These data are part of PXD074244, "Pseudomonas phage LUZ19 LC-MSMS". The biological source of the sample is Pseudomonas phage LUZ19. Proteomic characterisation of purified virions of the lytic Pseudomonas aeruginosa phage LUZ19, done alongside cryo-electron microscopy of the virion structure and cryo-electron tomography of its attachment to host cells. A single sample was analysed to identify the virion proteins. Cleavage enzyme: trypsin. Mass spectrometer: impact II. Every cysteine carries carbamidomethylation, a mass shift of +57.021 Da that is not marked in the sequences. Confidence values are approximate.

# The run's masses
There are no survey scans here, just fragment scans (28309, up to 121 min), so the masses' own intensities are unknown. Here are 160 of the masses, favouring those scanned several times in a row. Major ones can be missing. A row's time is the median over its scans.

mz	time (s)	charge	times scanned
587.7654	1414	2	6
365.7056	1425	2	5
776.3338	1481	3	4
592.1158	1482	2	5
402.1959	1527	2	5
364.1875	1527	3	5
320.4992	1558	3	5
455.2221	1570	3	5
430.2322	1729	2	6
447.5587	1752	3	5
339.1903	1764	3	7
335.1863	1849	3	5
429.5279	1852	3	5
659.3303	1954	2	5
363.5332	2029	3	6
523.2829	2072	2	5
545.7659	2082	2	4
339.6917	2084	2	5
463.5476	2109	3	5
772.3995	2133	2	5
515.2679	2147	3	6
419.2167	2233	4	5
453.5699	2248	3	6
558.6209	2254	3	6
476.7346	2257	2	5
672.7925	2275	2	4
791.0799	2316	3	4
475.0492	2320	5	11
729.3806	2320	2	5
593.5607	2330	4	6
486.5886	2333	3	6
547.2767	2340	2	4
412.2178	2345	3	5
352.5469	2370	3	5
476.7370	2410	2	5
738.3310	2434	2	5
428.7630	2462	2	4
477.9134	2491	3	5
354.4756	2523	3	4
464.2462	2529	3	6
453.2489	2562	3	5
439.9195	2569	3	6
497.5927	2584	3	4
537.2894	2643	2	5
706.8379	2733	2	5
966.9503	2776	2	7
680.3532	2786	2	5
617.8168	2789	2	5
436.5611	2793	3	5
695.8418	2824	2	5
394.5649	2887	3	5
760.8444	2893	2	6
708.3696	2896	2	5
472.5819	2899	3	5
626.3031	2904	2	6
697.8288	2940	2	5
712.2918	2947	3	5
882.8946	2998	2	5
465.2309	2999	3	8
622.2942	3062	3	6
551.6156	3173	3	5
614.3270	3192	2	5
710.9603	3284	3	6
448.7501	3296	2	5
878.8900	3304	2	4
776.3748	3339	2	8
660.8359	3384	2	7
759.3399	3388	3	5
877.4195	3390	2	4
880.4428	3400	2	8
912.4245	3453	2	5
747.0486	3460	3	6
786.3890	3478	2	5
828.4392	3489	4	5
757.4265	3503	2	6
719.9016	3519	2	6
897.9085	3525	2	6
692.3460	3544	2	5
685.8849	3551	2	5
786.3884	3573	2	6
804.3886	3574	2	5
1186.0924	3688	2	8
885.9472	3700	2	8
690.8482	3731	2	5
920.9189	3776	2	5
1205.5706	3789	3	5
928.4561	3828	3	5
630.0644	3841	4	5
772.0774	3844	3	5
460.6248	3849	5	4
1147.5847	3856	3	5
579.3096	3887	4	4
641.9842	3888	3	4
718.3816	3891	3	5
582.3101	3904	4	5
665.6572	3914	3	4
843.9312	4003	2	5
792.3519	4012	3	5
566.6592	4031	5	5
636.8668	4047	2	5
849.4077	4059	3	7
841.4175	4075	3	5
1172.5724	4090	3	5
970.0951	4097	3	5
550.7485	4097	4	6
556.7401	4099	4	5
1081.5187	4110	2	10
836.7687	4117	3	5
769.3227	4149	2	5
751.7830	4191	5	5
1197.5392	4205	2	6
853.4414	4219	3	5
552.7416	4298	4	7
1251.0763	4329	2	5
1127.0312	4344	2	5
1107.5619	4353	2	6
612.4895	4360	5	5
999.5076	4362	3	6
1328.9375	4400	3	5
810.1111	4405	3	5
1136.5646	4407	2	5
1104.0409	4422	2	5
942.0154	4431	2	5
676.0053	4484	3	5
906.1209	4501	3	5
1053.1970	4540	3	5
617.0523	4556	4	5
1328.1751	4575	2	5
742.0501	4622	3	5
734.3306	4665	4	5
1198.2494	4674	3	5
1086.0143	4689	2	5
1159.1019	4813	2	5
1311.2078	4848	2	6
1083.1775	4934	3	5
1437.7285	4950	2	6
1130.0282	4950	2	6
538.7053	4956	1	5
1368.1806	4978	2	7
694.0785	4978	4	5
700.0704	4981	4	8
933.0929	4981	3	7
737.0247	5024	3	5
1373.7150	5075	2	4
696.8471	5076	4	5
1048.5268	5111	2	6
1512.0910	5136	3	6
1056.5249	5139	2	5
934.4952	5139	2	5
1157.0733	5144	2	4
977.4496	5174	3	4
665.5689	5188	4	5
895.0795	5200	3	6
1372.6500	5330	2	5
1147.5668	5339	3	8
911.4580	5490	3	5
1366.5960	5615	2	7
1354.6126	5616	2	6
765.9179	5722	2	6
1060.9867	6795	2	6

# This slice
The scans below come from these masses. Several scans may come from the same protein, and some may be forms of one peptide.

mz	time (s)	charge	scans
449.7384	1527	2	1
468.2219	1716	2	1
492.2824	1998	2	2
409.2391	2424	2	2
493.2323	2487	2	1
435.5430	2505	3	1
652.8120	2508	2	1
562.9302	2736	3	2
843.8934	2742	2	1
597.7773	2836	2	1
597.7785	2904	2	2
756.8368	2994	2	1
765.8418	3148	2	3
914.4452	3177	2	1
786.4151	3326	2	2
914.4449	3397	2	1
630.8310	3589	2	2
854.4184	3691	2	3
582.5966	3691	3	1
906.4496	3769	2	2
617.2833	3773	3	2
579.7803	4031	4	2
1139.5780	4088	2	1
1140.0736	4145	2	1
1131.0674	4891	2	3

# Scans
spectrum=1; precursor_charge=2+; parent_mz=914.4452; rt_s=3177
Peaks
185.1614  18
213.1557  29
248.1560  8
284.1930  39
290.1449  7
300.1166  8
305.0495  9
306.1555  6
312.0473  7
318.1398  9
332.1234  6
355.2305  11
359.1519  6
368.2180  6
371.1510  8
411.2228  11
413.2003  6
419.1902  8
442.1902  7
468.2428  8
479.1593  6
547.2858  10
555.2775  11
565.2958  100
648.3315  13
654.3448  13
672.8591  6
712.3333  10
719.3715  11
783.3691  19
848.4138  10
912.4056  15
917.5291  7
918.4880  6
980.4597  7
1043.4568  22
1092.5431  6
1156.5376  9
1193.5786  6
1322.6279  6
Match: VLAASETIMEAM(+15.99)PGYTK - 0.99
From: Internal virion protein (gp37, A9J7C5)
Ion assignments: a2 = 185.1614; b2 = 213.1557; y2 = 248.1560; b3 = 284.1930; int MEA = 332.1234; b4 = 355.2305; int AASE = 359.1519; y3 = 411.2228; int PGYT = 419.1902; y4 = 468.2428; int MEAM(+15.99) = 479.1593; y5-H2O = 547.2858; y5 = 565.2958; y6-CH4SO = 648.3315; b7-H2O = 654.3448; y6 = 712.3333; y7-CH4SO = 719.3715; y7 = 783.3691; y8-CH4SO = 848.4138; y8 = 912.4056; y9 = 1043.4568; y10 = 1156.5376; y11-CH4SO = 1193.5786; y12-CH4SO = 1322.6279

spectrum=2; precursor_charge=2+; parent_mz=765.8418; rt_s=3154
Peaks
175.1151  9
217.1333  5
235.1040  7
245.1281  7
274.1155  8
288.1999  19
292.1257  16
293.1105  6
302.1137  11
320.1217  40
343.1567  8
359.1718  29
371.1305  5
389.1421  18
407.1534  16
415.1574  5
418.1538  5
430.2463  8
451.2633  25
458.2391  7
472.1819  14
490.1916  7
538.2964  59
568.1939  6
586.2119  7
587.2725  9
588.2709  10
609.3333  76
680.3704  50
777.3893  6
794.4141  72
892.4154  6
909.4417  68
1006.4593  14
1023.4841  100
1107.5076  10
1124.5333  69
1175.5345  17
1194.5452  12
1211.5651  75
Match: DGFSTNDNAASYLR - 0.99
From: Internal virion protein (gp37, A9J7C5)
Ion assignments: y2 = 288.1999; a3 = 292.1257; b3-H2O = 302.1137; b3 = 320.1217; b4-H2O = 389.1421; b4 = 407.1534; int NDNA = 415.1574; int STND = 418.1538; y3 = 451.2633; b5-H2O = 490.1916; y4 = 538.2964; y5 = 609.3333; y6 = 680.3704; y7-NH3 = 777.3893; y7 = 794.4141; y8-NH3 = 892.4154; y8 = 909.4417; y9-NH3 = 1006.4593; y9 = 1023.4841; y10-NH3 = 1107.5076; y10 = 1124.5333; y11-NH3 = 1194.5452; y11 = 1211.5651

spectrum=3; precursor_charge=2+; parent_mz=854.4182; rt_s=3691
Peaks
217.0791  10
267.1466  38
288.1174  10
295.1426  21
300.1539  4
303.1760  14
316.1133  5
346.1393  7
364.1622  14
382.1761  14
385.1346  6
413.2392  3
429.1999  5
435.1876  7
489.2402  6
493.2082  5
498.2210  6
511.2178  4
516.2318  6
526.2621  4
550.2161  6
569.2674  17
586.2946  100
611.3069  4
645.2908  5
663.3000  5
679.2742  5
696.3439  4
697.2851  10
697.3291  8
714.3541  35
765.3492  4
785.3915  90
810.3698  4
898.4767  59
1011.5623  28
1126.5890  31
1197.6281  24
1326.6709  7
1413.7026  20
Match: FFSEADLLAQPGEGAR - 0.99
From: Internal virion protein (gp37, A9J7C5)
Ion assignments: a2 = 267.1466; int SEA = 288.1174; b2 = 295.1426; int ADL = 300.1539; y3 = 303.1760; int EAD = 316.1133; b3-H2O = 364.1622; b3 = 382.1761; int ADLL = 413.2392; int EADL = 429.1999; int FSEA = 435.1876; y5 = 489.2402; b4-H2O = 493.2082; b4 = 511.2178; y6-NH3 = 569.2674; y6 = 586.2946; b6-H2O = 679.2742; y7-H2O = 696.3439; b6 = 697.2851; y7-NH3 = 697.3291; y7 = 714.3541; y8 = 785.3915; b7 = 810.3698; y9 = 898.4767; y10 = 1011.5623; y11 = 1126.5890; y12 = 1197.6281; y13 = 1326.6709; y14 = 1413.7026

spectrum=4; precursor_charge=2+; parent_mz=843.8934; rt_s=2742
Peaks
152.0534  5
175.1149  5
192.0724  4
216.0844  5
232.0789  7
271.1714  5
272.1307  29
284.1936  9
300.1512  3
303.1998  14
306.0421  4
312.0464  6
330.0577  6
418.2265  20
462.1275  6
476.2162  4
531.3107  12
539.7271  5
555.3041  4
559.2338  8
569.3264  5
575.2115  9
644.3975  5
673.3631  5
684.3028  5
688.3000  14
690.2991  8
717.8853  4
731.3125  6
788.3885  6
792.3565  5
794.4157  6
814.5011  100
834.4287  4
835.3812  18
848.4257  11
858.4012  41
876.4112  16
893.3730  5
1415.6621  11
Match: RDGFSTNDNAASYLR - 0.90
From: Internal virion protein (gp37, A9J7C5)
Ion assignments: y2-NH3 = 271.1714; b2 = 272.1307; b4 = 476.2162; b10(2+) = 539.7271; y7 = 794.4157; precursor-NH3(2+) = 835.3812; b8 = 893.3730; y13 = 1415.6621

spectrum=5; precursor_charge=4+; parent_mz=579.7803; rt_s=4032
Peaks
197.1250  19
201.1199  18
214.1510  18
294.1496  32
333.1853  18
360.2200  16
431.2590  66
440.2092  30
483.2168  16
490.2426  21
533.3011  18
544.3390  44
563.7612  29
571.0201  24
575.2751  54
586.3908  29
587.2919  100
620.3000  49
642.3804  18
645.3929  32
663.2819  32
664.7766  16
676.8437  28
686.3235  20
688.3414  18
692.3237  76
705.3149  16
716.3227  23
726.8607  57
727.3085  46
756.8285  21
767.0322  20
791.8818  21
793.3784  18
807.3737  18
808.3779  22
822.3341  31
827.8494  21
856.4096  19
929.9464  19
Match: not identified

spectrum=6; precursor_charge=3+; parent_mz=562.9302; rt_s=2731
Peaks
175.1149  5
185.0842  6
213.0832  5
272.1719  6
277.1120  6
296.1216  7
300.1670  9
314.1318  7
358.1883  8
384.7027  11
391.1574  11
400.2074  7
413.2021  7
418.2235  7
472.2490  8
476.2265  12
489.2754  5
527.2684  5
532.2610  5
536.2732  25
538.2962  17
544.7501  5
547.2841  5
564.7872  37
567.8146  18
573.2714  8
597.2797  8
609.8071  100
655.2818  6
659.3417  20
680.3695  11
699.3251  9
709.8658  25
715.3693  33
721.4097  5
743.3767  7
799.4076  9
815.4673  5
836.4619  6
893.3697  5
Against scan 2, this peptide measures about 156.10 Da heavier. The peaks in common include that scan's y4 and y6. Moved by the same mass: that scan's b3 to 476.2265 (b4 here).
Match: RDGFSTNDNAASYLR - 0.90
From: Internal virion protein (gp37, A9J7C5)
Ion assignments: b4 = 476.2265; y4 = 538.2962; y11-H2O(2+) = 597.2797; y6 = 680.3695; y13-H2O(2+) = 699.3251; b8 = 893.3697

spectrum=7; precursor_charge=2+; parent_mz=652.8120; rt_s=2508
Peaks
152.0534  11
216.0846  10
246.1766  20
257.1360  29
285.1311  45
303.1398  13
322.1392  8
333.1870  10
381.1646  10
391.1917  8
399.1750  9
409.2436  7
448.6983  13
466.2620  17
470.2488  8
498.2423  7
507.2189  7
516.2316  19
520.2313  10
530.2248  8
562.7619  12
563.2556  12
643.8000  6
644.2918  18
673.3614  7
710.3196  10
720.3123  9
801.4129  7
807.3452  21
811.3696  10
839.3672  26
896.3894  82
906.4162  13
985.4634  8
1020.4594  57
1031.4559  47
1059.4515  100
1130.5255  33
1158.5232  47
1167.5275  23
Match: YRNEFEGYVK - 0.99
From: Internal virion protein (gp37, A9J7C5)
Ion assignments: y2 = 246.1766; b2-NH3 = 303.1398; y3 = 409.2436; b7(2+) = 448.6983; y4 = 466.2620; b8(2+) = 530.2248; b4 = 563.2556; b5 = 710.3196; a6 = 811.3696; b6 = 839.3672; b7 = 896.3894; y8 = 985.4634; a8 = 1031.4559; b8 = 1059.4515; a9 = 1130.5255; b9 = 1158.5232
Probable second peptide in the scan: HFNVSAEESER/2 at m/z 652.79, with y3 = 391.1917; b3 = 399.1750; b4 = 498.2423; y4 = 520.2313; y6 = 720.3123; y7 = 807.3452; y8 = 906.4162; y9 = 1020.4594; y10 = 1167.5275

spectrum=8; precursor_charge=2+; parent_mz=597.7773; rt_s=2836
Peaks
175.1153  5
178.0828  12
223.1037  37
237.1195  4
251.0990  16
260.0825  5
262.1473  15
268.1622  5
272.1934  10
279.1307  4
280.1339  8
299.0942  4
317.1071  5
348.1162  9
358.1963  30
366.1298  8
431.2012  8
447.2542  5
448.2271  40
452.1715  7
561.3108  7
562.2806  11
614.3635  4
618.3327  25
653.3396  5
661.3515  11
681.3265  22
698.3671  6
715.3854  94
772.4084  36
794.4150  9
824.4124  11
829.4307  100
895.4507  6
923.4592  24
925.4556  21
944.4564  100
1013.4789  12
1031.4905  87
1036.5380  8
Match: YSDGGPGLWSR - 0.99
From: Internal virion protein (gp37, A9J7C5)
Ion assignments: a2 = 223.1037; b2 = 251.0990; y2 = 262.1473; int PGL = 268.1622; int SDGG = 317.1071; b3-H2O = 348.1162; y6(2+) = 358.1963; b3 = 366.1298; y3-NH3 = 431.2012; y3 = 448.2271; y4 = 561.3108; y5 = 618.3327; y6-NH3 = 698.3671; y6 = 715.3854; y7 = 772.4084; y8 = 829.4307; y9 = 944.4564; y10-H2O = 1013.4789; y10 = 1031.4905

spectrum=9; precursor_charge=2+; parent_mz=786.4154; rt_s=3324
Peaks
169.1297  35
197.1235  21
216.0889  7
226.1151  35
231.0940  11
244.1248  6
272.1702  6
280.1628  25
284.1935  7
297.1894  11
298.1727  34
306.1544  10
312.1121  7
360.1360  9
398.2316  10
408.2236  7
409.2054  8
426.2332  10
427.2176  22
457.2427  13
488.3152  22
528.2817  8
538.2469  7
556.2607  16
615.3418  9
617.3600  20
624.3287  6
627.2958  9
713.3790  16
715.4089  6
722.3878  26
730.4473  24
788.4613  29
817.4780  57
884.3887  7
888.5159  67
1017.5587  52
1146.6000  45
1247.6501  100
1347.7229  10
Match: GAPVTEEASLETIVR - 0.99
From: Internal virion protein (gp37, A9J7C5)
Ion assignments: b3 = 226.1151; b5-H2O = 408.2236; b5 = 426.2332; int PVTE = 427.2176; y4 = 488.3152; int PVTEE = 556.2607; y5 = 617.3600; y11(2+) = 624.3287; int PVTEEA = 627.2958; y13-H2O(2+) = 713.3790; y13(2+) = 722.3878; y6 = 730.4473; y7 = 817.4780; y8 = 888.5159; y9 = 1017.5587; y10 = 1146.6000; y11 = 1247.6501

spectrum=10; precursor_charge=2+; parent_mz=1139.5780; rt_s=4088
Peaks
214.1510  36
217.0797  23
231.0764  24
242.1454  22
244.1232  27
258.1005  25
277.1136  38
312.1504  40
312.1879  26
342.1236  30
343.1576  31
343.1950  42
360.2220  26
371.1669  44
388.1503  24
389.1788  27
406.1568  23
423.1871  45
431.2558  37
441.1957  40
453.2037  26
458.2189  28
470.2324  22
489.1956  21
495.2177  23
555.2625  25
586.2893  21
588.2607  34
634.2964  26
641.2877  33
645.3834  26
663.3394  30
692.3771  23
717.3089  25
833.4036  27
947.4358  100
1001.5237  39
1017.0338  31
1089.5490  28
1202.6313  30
Match: QLSEFEETLLAGNSNTLANVK - 0.90
From: Internal virion protein (gp37, A9J7C5)
Ion assignments: a2 = 214.1510; b2 = 242.1454; b3-NH3 = 312.1504; y3-NH3 = 343.1950; y3 = 360.2220; int EFE = 406.1568; y4 = 431.2558; b4-NH3 = 441.1957; b4 = 458.2189; b5-NH3 = 588.2607; y6 = 645.3834; b6-NH3 = 717.3089

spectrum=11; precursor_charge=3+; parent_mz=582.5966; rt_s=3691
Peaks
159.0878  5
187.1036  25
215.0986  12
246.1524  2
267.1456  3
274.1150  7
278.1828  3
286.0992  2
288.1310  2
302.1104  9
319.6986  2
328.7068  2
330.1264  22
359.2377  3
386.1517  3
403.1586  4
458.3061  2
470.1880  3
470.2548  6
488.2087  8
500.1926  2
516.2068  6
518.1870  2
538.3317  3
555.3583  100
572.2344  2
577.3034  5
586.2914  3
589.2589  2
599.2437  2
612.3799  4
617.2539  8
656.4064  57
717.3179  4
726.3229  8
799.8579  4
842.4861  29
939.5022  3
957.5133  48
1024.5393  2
Match: no peptide assigned

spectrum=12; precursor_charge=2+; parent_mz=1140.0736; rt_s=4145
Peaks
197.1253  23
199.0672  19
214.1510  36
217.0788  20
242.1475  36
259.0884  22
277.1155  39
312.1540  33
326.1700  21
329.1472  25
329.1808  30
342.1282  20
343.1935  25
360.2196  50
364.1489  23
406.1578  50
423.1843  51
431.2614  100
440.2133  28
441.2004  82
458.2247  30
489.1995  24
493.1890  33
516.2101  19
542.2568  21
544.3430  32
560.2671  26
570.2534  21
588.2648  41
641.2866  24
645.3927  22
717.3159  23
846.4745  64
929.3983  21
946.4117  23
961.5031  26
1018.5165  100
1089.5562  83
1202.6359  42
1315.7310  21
Compared with scan 10, the neutral mass is about 0.99 Da heavier. Shared peaks include that scan's b2, b4, y3, y4 and y6.
Match: QLSEFEETLLAGN(+0.98)SNTLANVK - 0.95 or QLSEFEETLLAGNSN(+0.98)TLANVK - 0.05
From: Internal virion protein (gp37, A9J7C5)
Ion assignments, taking the likeliest candidate: a2 = 214.1510; b2 = 242.1475; b3-NH3 = 312.1540; b3 = 329.1808; y3-NH3 = 343.1935; y3 = 360.2196; int SEF = 364.1489; int EFE = 406.1578; y4 = 431.2614; b4-H2O = 440.2133; b4-NH3 = 441.2004; b4 = 458.2247; y5 = 544.3430; b5-NH3 = 588.2648; y6 = 645.3927; b6-NH3 = 717.3159; y8 = 846.4745; b8-H2O = 946.4117; y9 = 961.5031; y10 = 1018.5165; y11 = 1089.5562; y12 = 1202.6359; y13 = 1315.7310

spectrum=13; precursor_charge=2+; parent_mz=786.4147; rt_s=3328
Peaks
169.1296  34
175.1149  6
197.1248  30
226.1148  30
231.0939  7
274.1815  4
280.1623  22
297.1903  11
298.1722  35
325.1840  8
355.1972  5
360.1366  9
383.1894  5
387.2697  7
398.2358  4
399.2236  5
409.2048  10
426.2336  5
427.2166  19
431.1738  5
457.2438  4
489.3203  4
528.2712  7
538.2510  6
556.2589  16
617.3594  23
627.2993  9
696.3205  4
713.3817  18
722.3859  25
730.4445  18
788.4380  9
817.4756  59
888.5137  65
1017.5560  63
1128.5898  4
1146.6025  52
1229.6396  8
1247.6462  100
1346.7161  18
The same precursor as scan 9 and at about the same time. Recurring here: that scan's y5, y6, y7, y8, y9, y10, y11 and y13(2+).
Match: GAPVTEEASLETIVR - 0.99
From: Internal virion protein (gp37, A9J7C5)
Ion assignments: b3 = 226.1148; a4 = 297.1903; b4 = 325.1840; int TEE = 360.1366; y3 = 387.2697; a5 = 398.2358; b5 = 426.2336; int PVTE = 427.2166; int TEEA = 431.1738; int PVTEE = 556.2589; y5 = 617.3594; int PVTEEA = 627.2993; y13-H2O(2+) = 713.3817; y13(2+) = 722.3859; y6 = 730.4445; y7 = 817.4756; y8 = 888.5137; y9 = 1017.5560; y10-H2O = 1128.5898; y10 = 1146.6025; y11-H2O = 1229.6396; y11 = 1247.6462; y12 = 1346.7161

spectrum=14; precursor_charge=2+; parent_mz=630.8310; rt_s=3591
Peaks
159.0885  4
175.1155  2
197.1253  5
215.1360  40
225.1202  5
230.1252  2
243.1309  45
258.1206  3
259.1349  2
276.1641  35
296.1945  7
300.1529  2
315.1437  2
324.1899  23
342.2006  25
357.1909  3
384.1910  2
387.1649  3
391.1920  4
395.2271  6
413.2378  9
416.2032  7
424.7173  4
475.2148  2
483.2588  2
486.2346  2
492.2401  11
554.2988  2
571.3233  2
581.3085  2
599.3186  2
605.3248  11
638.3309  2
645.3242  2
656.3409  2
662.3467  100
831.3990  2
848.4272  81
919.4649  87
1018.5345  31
Match: ELVAWGLTDTR - 0.99
From: Internal virion protein (gp37, A9J7C5)
Ion assignments: y1 = 175.1155; a2 = 215.1360; b2-H2O = 225.1202; b2 = 243.1309; y2 = 276.1641; int AWG = 315.1437; b3-H2O = 324.1899; b3 = 342.2006; int VAW = 357.1909; y3 = 391.1920; b4-H2O = 395.2271; b4 = 413.2378; y7-NH3(2+) = 416.2032; y7(2+) = 424.7173; y4-NH3 = 475.2148; y4 = 492.2401; a5 = 571.3233; b5-H2O = 581.3085; b5 = 599.3186; y5 = 605.3248; b6-H2O = 638.3309; y6-NH3 = 645.3242; b6 = 656.3409; y6 = 662.3467; y7-NH3 = 831.3990; y7 = 848.4272; y8 = 919.4649; y9 = 1018.5345

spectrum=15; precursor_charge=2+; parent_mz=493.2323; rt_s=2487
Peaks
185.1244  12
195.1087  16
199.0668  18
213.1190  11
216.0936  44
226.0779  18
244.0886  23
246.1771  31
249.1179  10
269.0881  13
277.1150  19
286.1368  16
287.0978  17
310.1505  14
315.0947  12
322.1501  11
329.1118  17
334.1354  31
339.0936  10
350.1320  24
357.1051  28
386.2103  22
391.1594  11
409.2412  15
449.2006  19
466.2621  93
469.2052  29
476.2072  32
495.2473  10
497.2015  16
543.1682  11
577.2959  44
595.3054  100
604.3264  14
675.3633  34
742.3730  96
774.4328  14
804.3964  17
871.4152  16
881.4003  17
Compared with scan 7, the neutral mass is about 319.16 Da lighter. The peaks in common include that scan's y2, y3 and y4. Moved by the same mass: that scan's b4 to 244.0886 (b2 here), b5 to 391.1594 (b3 here).
Match: NEFEGYVK - 0.99
From: Internal virion protein (gp37, A9J7C5)
Ion assignments: a2 = 216.0936; b2-H2O = 226.0779; b2 = 244.0886; y2 = 246.1771; int EF = 277.1150; int FEG = 334.1354; int EGY = 350.1320; b3 = 391.1594; y3 = 409.2412; int EGYV = 449.2006; y4 = 466.2621; int FEGY = 497.2015; y5-H2O = 577.2959; y5 = 595.3054; y6 = 742.3730; y7 = 871.4152

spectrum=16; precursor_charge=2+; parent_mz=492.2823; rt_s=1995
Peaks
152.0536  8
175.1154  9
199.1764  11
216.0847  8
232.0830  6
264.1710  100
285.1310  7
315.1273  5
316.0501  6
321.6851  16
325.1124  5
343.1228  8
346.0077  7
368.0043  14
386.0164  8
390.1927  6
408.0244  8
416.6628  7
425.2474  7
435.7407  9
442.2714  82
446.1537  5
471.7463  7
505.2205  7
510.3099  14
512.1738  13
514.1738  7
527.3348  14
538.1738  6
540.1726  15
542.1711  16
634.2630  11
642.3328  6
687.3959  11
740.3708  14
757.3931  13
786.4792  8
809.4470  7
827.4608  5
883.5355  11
Match: LIDDPVRR - 0.99
From: Internal virion protein (gp37, A9J7C5)
Ion assignments: y1 = 175.1154; a2 = 199.1764; y4(2+) = 264.1710; y5(2+) = 321.6851; y7(2+) = 435.7407; y4-NH3 = 510.3099; y4 = 527.3348; y6-NH3 = 740.3708; y6 = 757.3931; b7 = 809.4470

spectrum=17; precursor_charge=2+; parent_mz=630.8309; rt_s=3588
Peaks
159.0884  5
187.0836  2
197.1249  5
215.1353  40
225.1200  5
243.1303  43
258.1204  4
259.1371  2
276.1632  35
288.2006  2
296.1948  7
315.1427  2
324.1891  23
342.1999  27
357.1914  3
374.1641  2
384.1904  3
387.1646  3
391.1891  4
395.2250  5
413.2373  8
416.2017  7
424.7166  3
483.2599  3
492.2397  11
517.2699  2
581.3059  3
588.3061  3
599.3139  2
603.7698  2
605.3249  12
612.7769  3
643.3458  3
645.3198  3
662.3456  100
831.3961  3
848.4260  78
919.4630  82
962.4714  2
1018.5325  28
The same precursor as scan 14 and at about the same time. Shared peaks include that scan's y3, y4, y5, y6, y7, y7(2+), y8 and y9.
Match: ELVAWGLTDTR - 0.99
From: Internal virion protein (gp37, A9J7C5)
Ion assignments: a2 = 215.1353; b2-H2O = 225.1200; b2 = 243.1303; int AW = 258.1204; y2-NH3 = 259.1371; y2 = 276.1632; int AWG = 315.1427; b3-H2O = 324.1891; b3 = 342.1999; int VAW = 357.1914; y3-NH3 = 374.1641; y3 = 391.1891; b4-H2O = 395.2250; b4 = 413.2373; y7-NH3(2+) = 416.2017; y7(2+) = 424.7166; y4 = 492.2397; b5-H2O = 581.3059; y5-NH3 = 588.3061; b5 = 599.3139; y5 = 605.3249; y6-NH3 = 645.3198; y6 = 662.3456; y7-NH3 = 831.3961; y7 = 848.4260; y8 = 919.4630; y9 = 1018.5325

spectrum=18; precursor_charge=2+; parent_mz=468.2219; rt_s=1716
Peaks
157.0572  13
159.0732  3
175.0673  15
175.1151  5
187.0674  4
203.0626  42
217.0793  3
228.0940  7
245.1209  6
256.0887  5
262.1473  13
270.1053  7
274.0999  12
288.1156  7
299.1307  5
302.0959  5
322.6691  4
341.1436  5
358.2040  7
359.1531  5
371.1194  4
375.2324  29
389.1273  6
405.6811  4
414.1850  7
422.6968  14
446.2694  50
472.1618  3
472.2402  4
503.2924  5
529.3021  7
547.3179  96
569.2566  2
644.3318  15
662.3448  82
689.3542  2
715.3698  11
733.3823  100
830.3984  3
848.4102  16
Match: SDADTALSR - 0.99
From: Internal virion protein (gp37, A9J7C5)
Ion assignments: a2 = 175.0673; y1 = 175.1151; b2 = 203.0626; int DT = 217.0793; y2-NH3 = 245.1209; b3-H2O = 256.0887; y2 = 262.1473; int ADT-H2O = 270.1053; b3 = 274.0999; int ADT = 288.1156; int DAD = 302.0959; y6-H2O(2+) = 322.6691; y3-NH3 = 358.2040; int ADTA = 359.1531; b4-H2O = 371.1194; y3 = 375.2324; b4 = 389.1273; y4 = 446.2694; b5-H2O = 472.1618; y5-H2O = 529.3021; y5 = 547.3179; y6-H2O = 644.3318; y6 = 662.3448; y7-H2O = 715.3698; y7 = 733.3823; y8-H2O = 830.3984; y8 = 848.4102

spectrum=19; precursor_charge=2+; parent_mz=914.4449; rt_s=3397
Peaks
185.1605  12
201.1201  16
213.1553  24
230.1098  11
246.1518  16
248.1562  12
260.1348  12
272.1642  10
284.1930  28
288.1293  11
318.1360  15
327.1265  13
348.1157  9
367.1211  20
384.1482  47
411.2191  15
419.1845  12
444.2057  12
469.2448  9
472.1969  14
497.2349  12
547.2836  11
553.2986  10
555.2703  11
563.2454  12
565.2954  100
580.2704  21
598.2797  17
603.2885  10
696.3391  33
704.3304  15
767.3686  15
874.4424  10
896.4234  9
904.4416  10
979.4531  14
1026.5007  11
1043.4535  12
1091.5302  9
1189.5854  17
Same precursor as scan 1, but 4 min later. A modification may sit on another residue here, which would move the fragments between the two sites. The peaks in common include scan 1's b2, b3, y2, y3, y5 and y9.
Match: VLAASETIM(+15.99)EAMPGYTK - 0.99
From: Internal virion protein (gp37, A9J7C5)
Ion assignments: a2 = 185.1605; b2 = 213.1553; int AAS = 230.1098; y2 = 248.1562; b3 = 284.1930; y3 = 411.2191; y5-H2O = 547.2836; b6-H2O = 553.2986; y5 = 565.2954; y6 = 696.3391; y7 = 767.3686; y8 = 896.4234; y9-CH4SO = 979.4531; y9 = 1043.4535

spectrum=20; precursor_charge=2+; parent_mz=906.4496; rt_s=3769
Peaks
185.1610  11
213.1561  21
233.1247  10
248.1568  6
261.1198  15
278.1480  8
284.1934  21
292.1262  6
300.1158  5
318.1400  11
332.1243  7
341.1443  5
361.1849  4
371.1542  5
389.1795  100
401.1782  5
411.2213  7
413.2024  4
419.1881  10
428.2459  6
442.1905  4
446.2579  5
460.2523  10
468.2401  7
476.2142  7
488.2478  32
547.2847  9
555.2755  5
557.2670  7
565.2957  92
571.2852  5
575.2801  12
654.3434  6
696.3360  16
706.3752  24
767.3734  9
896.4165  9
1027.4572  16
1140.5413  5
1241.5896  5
Relative to scan 19, this peptide measures about 15.99 Da lighter. The peaks in common include scan 19's b2, b3, y2, y3, y5, y6, y7 and y8. Moved by the same mass: that scan's y9 to 1027.4572.
Match: VLAASETIMEAMPGYTK - 0.99
From: Internal virion protein (gp37, A9J7C5)
Ion assignments: b2 = 213.1561; y2 = 248.1568; b3 = 284.1934; int MEA = 332.1243; y3 = 411.2213; int PGYT = 419.1881; y4 = 468.2401; y5-H2O = 547.2847; y5 = 565.2957; b7-H2O = 654.3434; y6 = 696.3360; y7 = 767.3734; y8 = 896.4165; y9 = 1027.4572; y10 = 1140.5413; y11 = 1241.5896

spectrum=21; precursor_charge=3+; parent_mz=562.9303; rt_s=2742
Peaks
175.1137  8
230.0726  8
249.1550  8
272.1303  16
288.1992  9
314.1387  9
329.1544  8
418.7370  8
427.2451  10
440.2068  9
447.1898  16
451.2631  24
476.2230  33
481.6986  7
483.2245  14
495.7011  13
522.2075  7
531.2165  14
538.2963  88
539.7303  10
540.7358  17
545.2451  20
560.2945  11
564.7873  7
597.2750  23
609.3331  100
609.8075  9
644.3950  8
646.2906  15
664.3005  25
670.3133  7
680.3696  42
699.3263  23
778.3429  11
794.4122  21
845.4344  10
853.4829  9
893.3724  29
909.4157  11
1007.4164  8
The same precursor as scan 6 and at about the same time. The peaks in common include that scan's b4, b8, y4 and y6.
Match: RDGFSTNDNAASYLR - 0.99
From: Internal virion protein (gp37, A9J7C5)
Ion assignments: b2 = 272.1303; y2 = 288.1992; b3 = 329.1544; b8(2+) = 447.1898; y3 = 451.2631; b4 = 476.2230; b9-NH3(2+) = 495.7011; b10-NH3(2+) = 531.2165; y4 = 538.2963; b10(2+) = 539.7303; b5-H2O = 545.2451; y11-H2O(2+) = 597.2750; y5 = 609.3331; b6-H2O = 646.2906; b6 = 664.3005; y6 = 680.3696; y13-H2O(2+) = 699.3263; b7 = 778.3429; y7 = 794.4122; b8 = 893.3724; b9 = 1007.4164

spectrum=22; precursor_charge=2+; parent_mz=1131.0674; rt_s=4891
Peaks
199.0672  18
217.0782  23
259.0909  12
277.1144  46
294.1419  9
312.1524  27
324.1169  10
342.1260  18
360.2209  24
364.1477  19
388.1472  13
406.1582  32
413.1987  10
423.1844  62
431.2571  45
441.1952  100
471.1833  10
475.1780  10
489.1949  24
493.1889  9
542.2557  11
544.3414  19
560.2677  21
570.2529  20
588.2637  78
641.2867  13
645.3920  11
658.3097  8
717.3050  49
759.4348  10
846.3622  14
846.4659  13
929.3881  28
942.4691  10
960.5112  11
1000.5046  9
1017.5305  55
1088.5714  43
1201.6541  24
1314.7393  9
Against scan 10, this peptide measures about 17.02 Da lighter. The peaks in common include that scan's y3, y4 and y6. Shifted by that mass: scan 10's b4 to 441.1952.
Match: (-17.03)-QLSEFEETLLAGNSNTLANVK - 0.99
From: Internal virion protein (gp37, A9J7C5)
Ion assignments: int EE = 259.0909; b3-H2O = 294.1419; b3 = 312.1524; y3 = 360.2209; int SEF = 364.1477; int EFE-H2O = 388.1472; int EFE = 406.1582; b4-H2O = 423.1844; y4 = 431.2571; b4 = 441.1952; int SEFE = 493.1889; y5 = 544.3414; a5 = 560.2677; b5-H2O = 570.2529; b5 = 588.2637; y6 = 645.3920; b6 = 717.3050; y7 = 759.4348; b7 = 846.3622; y8 = 846.4659; b8-H2O = 929.3881; y9 = 960.5112; y10-NH3 = 1000.5046; y10 = 1017.5305; y11 = 1088.5714; y12 = 1201.6541; y13 = 1314.7393

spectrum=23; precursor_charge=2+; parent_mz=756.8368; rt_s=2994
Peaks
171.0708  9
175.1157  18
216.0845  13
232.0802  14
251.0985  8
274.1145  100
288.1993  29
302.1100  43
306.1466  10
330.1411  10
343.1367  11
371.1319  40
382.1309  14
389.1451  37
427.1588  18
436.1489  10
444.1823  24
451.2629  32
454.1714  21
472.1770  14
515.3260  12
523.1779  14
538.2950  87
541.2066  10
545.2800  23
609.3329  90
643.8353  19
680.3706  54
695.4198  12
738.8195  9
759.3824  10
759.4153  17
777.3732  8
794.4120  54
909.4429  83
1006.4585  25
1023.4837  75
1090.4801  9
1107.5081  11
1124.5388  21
Compared with scan 2, the neutral mass is about 18.01 Da lighter. The peaks in common include scan 2's y3, y4, y5, y6, y7, y8, y9 and y10. Shifted by that mass: that scan's b3 to 302.1100, b4 to 389.1451.
Match: D(-18.01)GFSTNDNAASYLR - 0.85
From: Internal virion protein (gp37, A9J7C5)
Ion assignments: y1 = 175.1157; a3 = 274.1145; y2 = 288.1993; b3 = 302.1100; b4-H2O = 371.1319; b4 = 389.1451; y3 = 451.2629; b5-H2O = 472.1770; y4 = 538.2950; y5 = 609.3329; y6 = 680.3706; y7 = 794.4120; y8 = 909.4429; y9-NH3 = 1006.4585; y9 = 1023.4837; y10-NH3 = 1107.5081; y10 = 1124.5388

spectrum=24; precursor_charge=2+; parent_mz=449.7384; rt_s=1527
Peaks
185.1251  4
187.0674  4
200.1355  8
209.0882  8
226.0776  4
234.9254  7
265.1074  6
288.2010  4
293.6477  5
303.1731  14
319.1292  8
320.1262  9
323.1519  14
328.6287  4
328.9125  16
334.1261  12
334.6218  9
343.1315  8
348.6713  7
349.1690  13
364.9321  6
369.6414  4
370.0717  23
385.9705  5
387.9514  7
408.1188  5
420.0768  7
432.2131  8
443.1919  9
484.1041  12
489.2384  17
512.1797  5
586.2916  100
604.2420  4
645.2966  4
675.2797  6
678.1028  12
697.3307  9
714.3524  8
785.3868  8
Compared with scan 3, the neutral mass is about 809.36 Da lighter. The peaks in common include that scan's y3, y5, y6, y7 and y8.
Match: LAQPGEGAR - 0.99
From: Internal virion protein (gp37, A9J7C5)
Ion assignments: b2 = 185.1251; y6(2+) = 293.6477; y3 = 303.1731; y7-H2O(2+) = 348.6713; y7-NH3(2+) = 349.1690; y4 = 432.2131; y5 = 489.2384; y6 = 586.2916; y7-NH3 = 697.3307; y7 = 714.3524; y8 = 785.3868

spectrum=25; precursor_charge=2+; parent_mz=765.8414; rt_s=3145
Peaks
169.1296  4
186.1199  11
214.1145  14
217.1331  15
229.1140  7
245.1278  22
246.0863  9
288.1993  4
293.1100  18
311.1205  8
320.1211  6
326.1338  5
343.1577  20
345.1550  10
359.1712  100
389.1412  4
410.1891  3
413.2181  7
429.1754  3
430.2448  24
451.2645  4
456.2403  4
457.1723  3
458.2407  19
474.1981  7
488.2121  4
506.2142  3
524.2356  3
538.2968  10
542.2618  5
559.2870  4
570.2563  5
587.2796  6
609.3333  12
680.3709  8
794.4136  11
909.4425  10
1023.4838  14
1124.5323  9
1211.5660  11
Same precursor as scan 2 and at about the same time. The peaks in common include scan 2's y4, y5, y6, y7, y8, y9, y10 and y11.
Match: DGFSTNDNAASYLR - 0.99
From: Internal virion protein (gp37, A9J7C5)
Ion assignments: y2 = 288.1993; b3 = 320.1211; b4-H2O = 389.1412; y3 = 451.2645; y4 = 538.2968; y5 = 609.3333; y6 = 680.3709; y7 = 794.4136; y8 = 909.4425; y9 = 1023.4838; y10 = 1124.5323; y11 = 1211.5660

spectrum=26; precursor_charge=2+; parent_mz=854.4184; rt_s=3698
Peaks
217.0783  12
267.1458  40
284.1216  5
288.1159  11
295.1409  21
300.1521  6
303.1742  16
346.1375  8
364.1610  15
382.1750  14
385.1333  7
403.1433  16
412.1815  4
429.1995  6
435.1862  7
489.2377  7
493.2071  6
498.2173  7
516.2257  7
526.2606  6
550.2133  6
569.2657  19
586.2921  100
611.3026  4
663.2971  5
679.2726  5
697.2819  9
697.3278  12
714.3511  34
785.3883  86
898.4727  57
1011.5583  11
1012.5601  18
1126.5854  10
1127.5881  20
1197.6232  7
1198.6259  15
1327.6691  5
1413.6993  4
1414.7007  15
The same precursor as scan 3 and at about the same time. Recurring here: that scan's y6, y7, y8, y9, y10, y11, y12 and y14.
Match: FFSEADLLAQPGEGAR - 0.99
From: Internal virion protein (gp37, A9J7C5)
Ion assignments: a2 = 267.1458; int PGE = 284.1216; int SEA = 288.1159; b2 = 295.1409; int ADL = 300.1521; y3 = 303.1742; b3-H2O = 364.1610; b3 = 382.1750; int SEAD = 403.1433; int QPGE = 412.1815; int EADL = 429.1995; int FSEA = 435.1862; y5 = 489.2377; b4-H2O = 493.2071; y6-NH3 = 569.2657; y6 = 586.2921; b6-H2O = 679.2726; b6 = 697.2819; y7-NH3 = 697.3278; y7 = 714.3511; y8 = 785.3883; y9 = 898.4727; y10 = 1011.5583; y11 = 1126.5854; y12 = 1197.6232; y14 = 1413.6993

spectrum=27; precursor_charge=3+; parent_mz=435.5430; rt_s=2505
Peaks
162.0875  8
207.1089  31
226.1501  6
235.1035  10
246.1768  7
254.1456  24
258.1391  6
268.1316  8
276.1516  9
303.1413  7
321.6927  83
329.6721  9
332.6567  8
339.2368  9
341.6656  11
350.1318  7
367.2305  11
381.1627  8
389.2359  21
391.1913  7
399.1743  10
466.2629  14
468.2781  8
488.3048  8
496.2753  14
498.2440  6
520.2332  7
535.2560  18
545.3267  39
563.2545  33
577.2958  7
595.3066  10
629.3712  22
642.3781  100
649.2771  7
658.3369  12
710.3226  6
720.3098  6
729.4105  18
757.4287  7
The same neutral mass as scan 7, at another charge and at about the same time. The peaks in common include that scan's b4, b5, y2 and y4.
Match: YRNEFEGYVK - 0.90
From: Internal virion protein (gp37, A9J7C5)
Ion assignments: y2 = 246.1768; b2-NH3 = 303.1413; y4 = 466.2629; a4 = 535.2560; b4 = 563.2545; y5-H2O = 577.2958; y5 = 595.3066; b5 = 710.3226

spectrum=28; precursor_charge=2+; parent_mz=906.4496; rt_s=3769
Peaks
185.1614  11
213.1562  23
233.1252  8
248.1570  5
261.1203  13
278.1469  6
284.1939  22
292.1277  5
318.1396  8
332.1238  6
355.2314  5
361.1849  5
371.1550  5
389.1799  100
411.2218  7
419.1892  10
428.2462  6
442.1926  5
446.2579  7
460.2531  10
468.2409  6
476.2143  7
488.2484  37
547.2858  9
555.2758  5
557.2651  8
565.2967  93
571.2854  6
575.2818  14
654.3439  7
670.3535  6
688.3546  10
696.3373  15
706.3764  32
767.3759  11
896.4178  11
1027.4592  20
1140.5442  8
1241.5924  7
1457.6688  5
Same precursor as scan 20 and at about the same time. Recurring here: scan 20's y4, y5, y6, y7, y8, y9, y10 and y11.
Match: VLAASETIMEAMPGYTK - 0.99
From: Internal virion protein (gp37, A9J7C5)
Ion assignments: a2 = 185.1614; b2 = 213.1562; y2 = 248.1570; b3 = 284.1939; int MEA = 332.1238; b4 = 355.2314; y3 = 411.2218; int PGYT = 419.1892; y4 = 468.2409; y5-H2O = 547.2858; y5 = 565.2967; b7-H2O = 654.3439; y6 = 696.3373; y7 = 767.3759; y8 = 896.4178; y9 = 1027.4592; y10 = 1140.5442; y11 = 1241.5924; y13 = 1457.6688

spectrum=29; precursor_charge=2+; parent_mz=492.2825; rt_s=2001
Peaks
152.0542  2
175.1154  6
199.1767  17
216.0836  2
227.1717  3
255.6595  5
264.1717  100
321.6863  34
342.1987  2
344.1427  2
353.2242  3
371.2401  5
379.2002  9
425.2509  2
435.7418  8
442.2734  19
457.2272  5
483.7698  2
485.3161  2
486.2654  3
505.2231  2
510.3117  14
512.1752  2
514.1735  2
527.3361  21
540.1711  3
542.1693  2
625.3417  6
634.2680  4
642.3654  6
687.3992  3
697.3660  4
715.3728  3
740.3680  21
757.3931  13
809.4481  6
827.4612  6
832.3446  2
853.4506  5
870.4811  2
The same precursor as scan 16 and at about the same time. Recurring here: scan 16's b7, y4, y4(2+), y5(2+), y6 and y7(2+).
Match: LIDDPVRR - 0.99
From: Internal virion protein (gp37, A9J7C5)
Ion assignments: a2 = 199.1767; b2 = 227.1717; y4-NH3(2+) = 255.6595; y4(2+) = 264.1717; y5(2+) = 321.6863; b3 = 342.1987; int IDD = 344.1427; y6(2+) = 379.2002; y7(2+) = 435.7418; b4 = 457.2272; precursor-NH3(2+) = 483.7698; y4-NH3 = 510.3117; y4 = 527.3361; y5-NH3 = 625.3417; y5 = 642.3654; y6-NH3 = 740.3680; y6 = 757.3931; b7 = 809.4481; y7-NH3 = 853.4506; y7 = 870.4811

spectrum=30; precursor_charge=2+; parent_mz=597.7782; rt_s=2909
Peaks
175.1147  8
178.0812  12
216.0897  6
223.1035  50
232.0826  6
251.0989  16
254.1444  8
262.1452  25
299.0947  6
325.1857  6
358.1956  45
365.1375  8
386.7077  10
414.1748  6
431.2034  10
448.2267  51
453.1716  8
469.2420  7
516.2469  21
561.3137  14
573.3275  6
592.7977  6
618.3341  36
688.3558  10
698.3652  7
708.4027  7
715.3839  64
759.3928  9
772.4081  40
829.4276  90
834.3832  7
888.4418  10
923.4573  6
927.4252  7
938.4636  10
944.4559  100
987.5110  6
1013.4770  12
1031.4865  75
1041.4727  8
The same precursor as scan 8. Recurring here: scan 8's y4, y5, y6, y6(2+), y7, y8, y9 and y10.
Match: YSDGGPGLWSR - 0.99
From: Internal virion protein (gp37, A9J7C5)
Ion assignments: a2 = 223.1035; b2 = 251.0989; int GPGL = 325.1857; y6(2+) = 358.1956; y7(2+) = 386.7077; y3-NH3 = 431.2034; y3 = 448.2267; y10(2+) = 516.2469; y4 = 561.3137; y5 = 618.3341; y6-NH3 = 698.3652; y6 = 715.3839; y7 = 772.4081; y8 = 829.4276; y9-NH3 = 927.4252; y9 = 944.4559; y10-H2O = 1013.4770; y10 = 1031.4865

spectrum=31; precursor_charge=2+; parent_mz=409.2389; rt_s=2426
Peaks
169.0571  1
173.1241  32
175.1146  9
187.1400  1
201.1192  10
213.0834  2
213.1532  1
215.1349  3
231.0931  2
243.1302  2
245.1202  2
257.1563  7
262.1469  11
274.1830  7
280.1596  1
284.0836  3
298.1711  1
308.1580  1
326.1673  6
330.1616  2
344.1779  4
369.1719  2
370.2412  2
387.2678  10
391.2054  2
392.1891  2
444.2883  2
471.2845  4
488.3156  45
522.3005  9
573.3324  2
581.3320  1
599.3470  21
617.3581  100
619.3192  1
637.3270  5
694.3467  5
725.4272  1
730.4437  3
Against scan 13, this peptide measures about 754.35 Da lighter. The peaks in common include scan 13's y3, y5 and y6.
Match: SLETIVR - 0.99
From: Internal virion protein (gp37, A9J7C5)
Ion assignments: a2 = 173.1241; y1 = 175.1146; b2 = 201.1192; int TI = 215.1349; int LE = 243.1302; y2-NH3 = 257.1563; y2 = 274.1830; int LET-H2O = 326.1673; b3 = 330.1616; int LET = 344.1779; y3-NH3 = 370.2412; y3 = 387.2678; y4-NH3 = 471.2845; y4 = 488.3156; y5-H2O = 599.3470; y5 = 617.3581; y6 = 730.4437

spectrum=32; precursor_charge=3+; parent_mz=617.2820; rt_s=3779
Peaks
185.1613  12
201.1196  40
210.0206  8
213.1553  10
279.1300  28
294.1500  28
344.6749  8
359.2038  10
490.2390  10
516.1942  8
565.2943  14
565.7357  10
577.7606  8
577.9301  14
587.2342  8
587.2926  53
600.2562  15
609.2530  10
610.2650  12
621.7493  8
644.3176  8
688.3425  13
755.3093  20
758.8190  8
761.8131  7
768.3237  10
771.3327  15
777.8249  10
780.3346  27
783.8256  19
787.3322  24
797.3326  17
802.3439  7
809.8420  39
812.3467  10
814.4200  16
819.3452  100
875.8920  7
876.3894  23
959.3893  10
Match: VLAASETIMEAMPGYTK and a calcium ion in place of two protons (+37.947 Da), position not fixed by the fragments - 0.40
From: Internal virion protein (gp37, A9J7C5), if the peptide is right
Ion assignments: a2 = 185.1613; y5 = 565.2943; b6 = 609.2530; y14(2+) = 783.8256; y15(2+) = 819.3452; y16(2+) = 875.8920

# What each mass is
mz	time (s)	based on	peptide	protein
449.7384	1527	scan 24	LAQPGEGAR	gp37
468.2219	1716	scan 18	SDADTALSR	gp37
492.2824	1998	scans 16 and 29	LIDDPVRR	gp37
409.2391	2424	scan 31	SLETIVR	gp37
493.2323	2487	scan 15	NEFEGYVK	gp37
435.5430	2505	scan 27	YRNEFEGYVK	gp37
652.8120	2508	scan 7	YRNEFEGYVK	gp37
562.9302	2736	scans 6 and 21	RDGFSTNDNAASYLR	gp37
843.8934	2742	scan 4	RDGFSTNDNAASYLR	gp37
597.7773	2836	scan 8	YSDGGPGLWSR	gp37
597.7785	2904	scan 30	YSDGGPGLWSR	gp37
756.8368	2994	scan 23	D(-18.01)GFSTNDNAASYLR	gp37
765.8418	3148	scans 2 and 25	DGFSTNDNAASYLR	gp37
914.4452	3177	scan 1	VLAASETIMEAM(+15.99)PGYTK	gp37
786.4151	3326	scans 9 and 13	GAPVTEEASLETIVR	gp37
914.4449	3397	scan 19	VLAASETIM(+15.99)EAMPGYTK	gp37
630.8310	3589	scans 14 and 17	ELVAWGLTDTR	gp37
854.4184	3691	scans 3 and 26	FFSEADLLAQPGEGAR	gp37
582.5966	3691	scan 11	unknown	-
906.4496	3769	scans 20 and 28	VLAASETIMEAMPGYTK	gp37
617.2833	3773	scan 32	VLAASETIMEAMPGYTK + a calcium ion in place of two protons (+37.947 Da) (site open) (only a guess)	gp37, if the peptide is right
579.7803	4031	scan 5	unknown	-
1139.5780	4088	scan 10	QLSEFEETLLAGNSNTLANVK	gp37
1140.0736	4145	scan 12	QLSEFEETLLAGN(+0.98)SNTLANVK (site uncertain)	gp37
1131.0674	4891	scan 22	(-17.03)-QLSEFEETLLAGNSNTLANVK	gp37

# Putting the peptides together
- Scans 1, 2, 3, 4, 6, 7, 8, 9, 10, 12, 13, 14, 15, 16, 17, 18, 19, 20, 21, 22, 23, 24, 25, 26, 27, 28, 29, 30 and 31: 14 peptides of Internal virion protein (gp37, A9J7C5). These scans cover residues 475-506, 516-526, 539-564, 573-587, 603-618, 624-645 and 647-656 of its 1337 residues. Scan 32 may belong here too.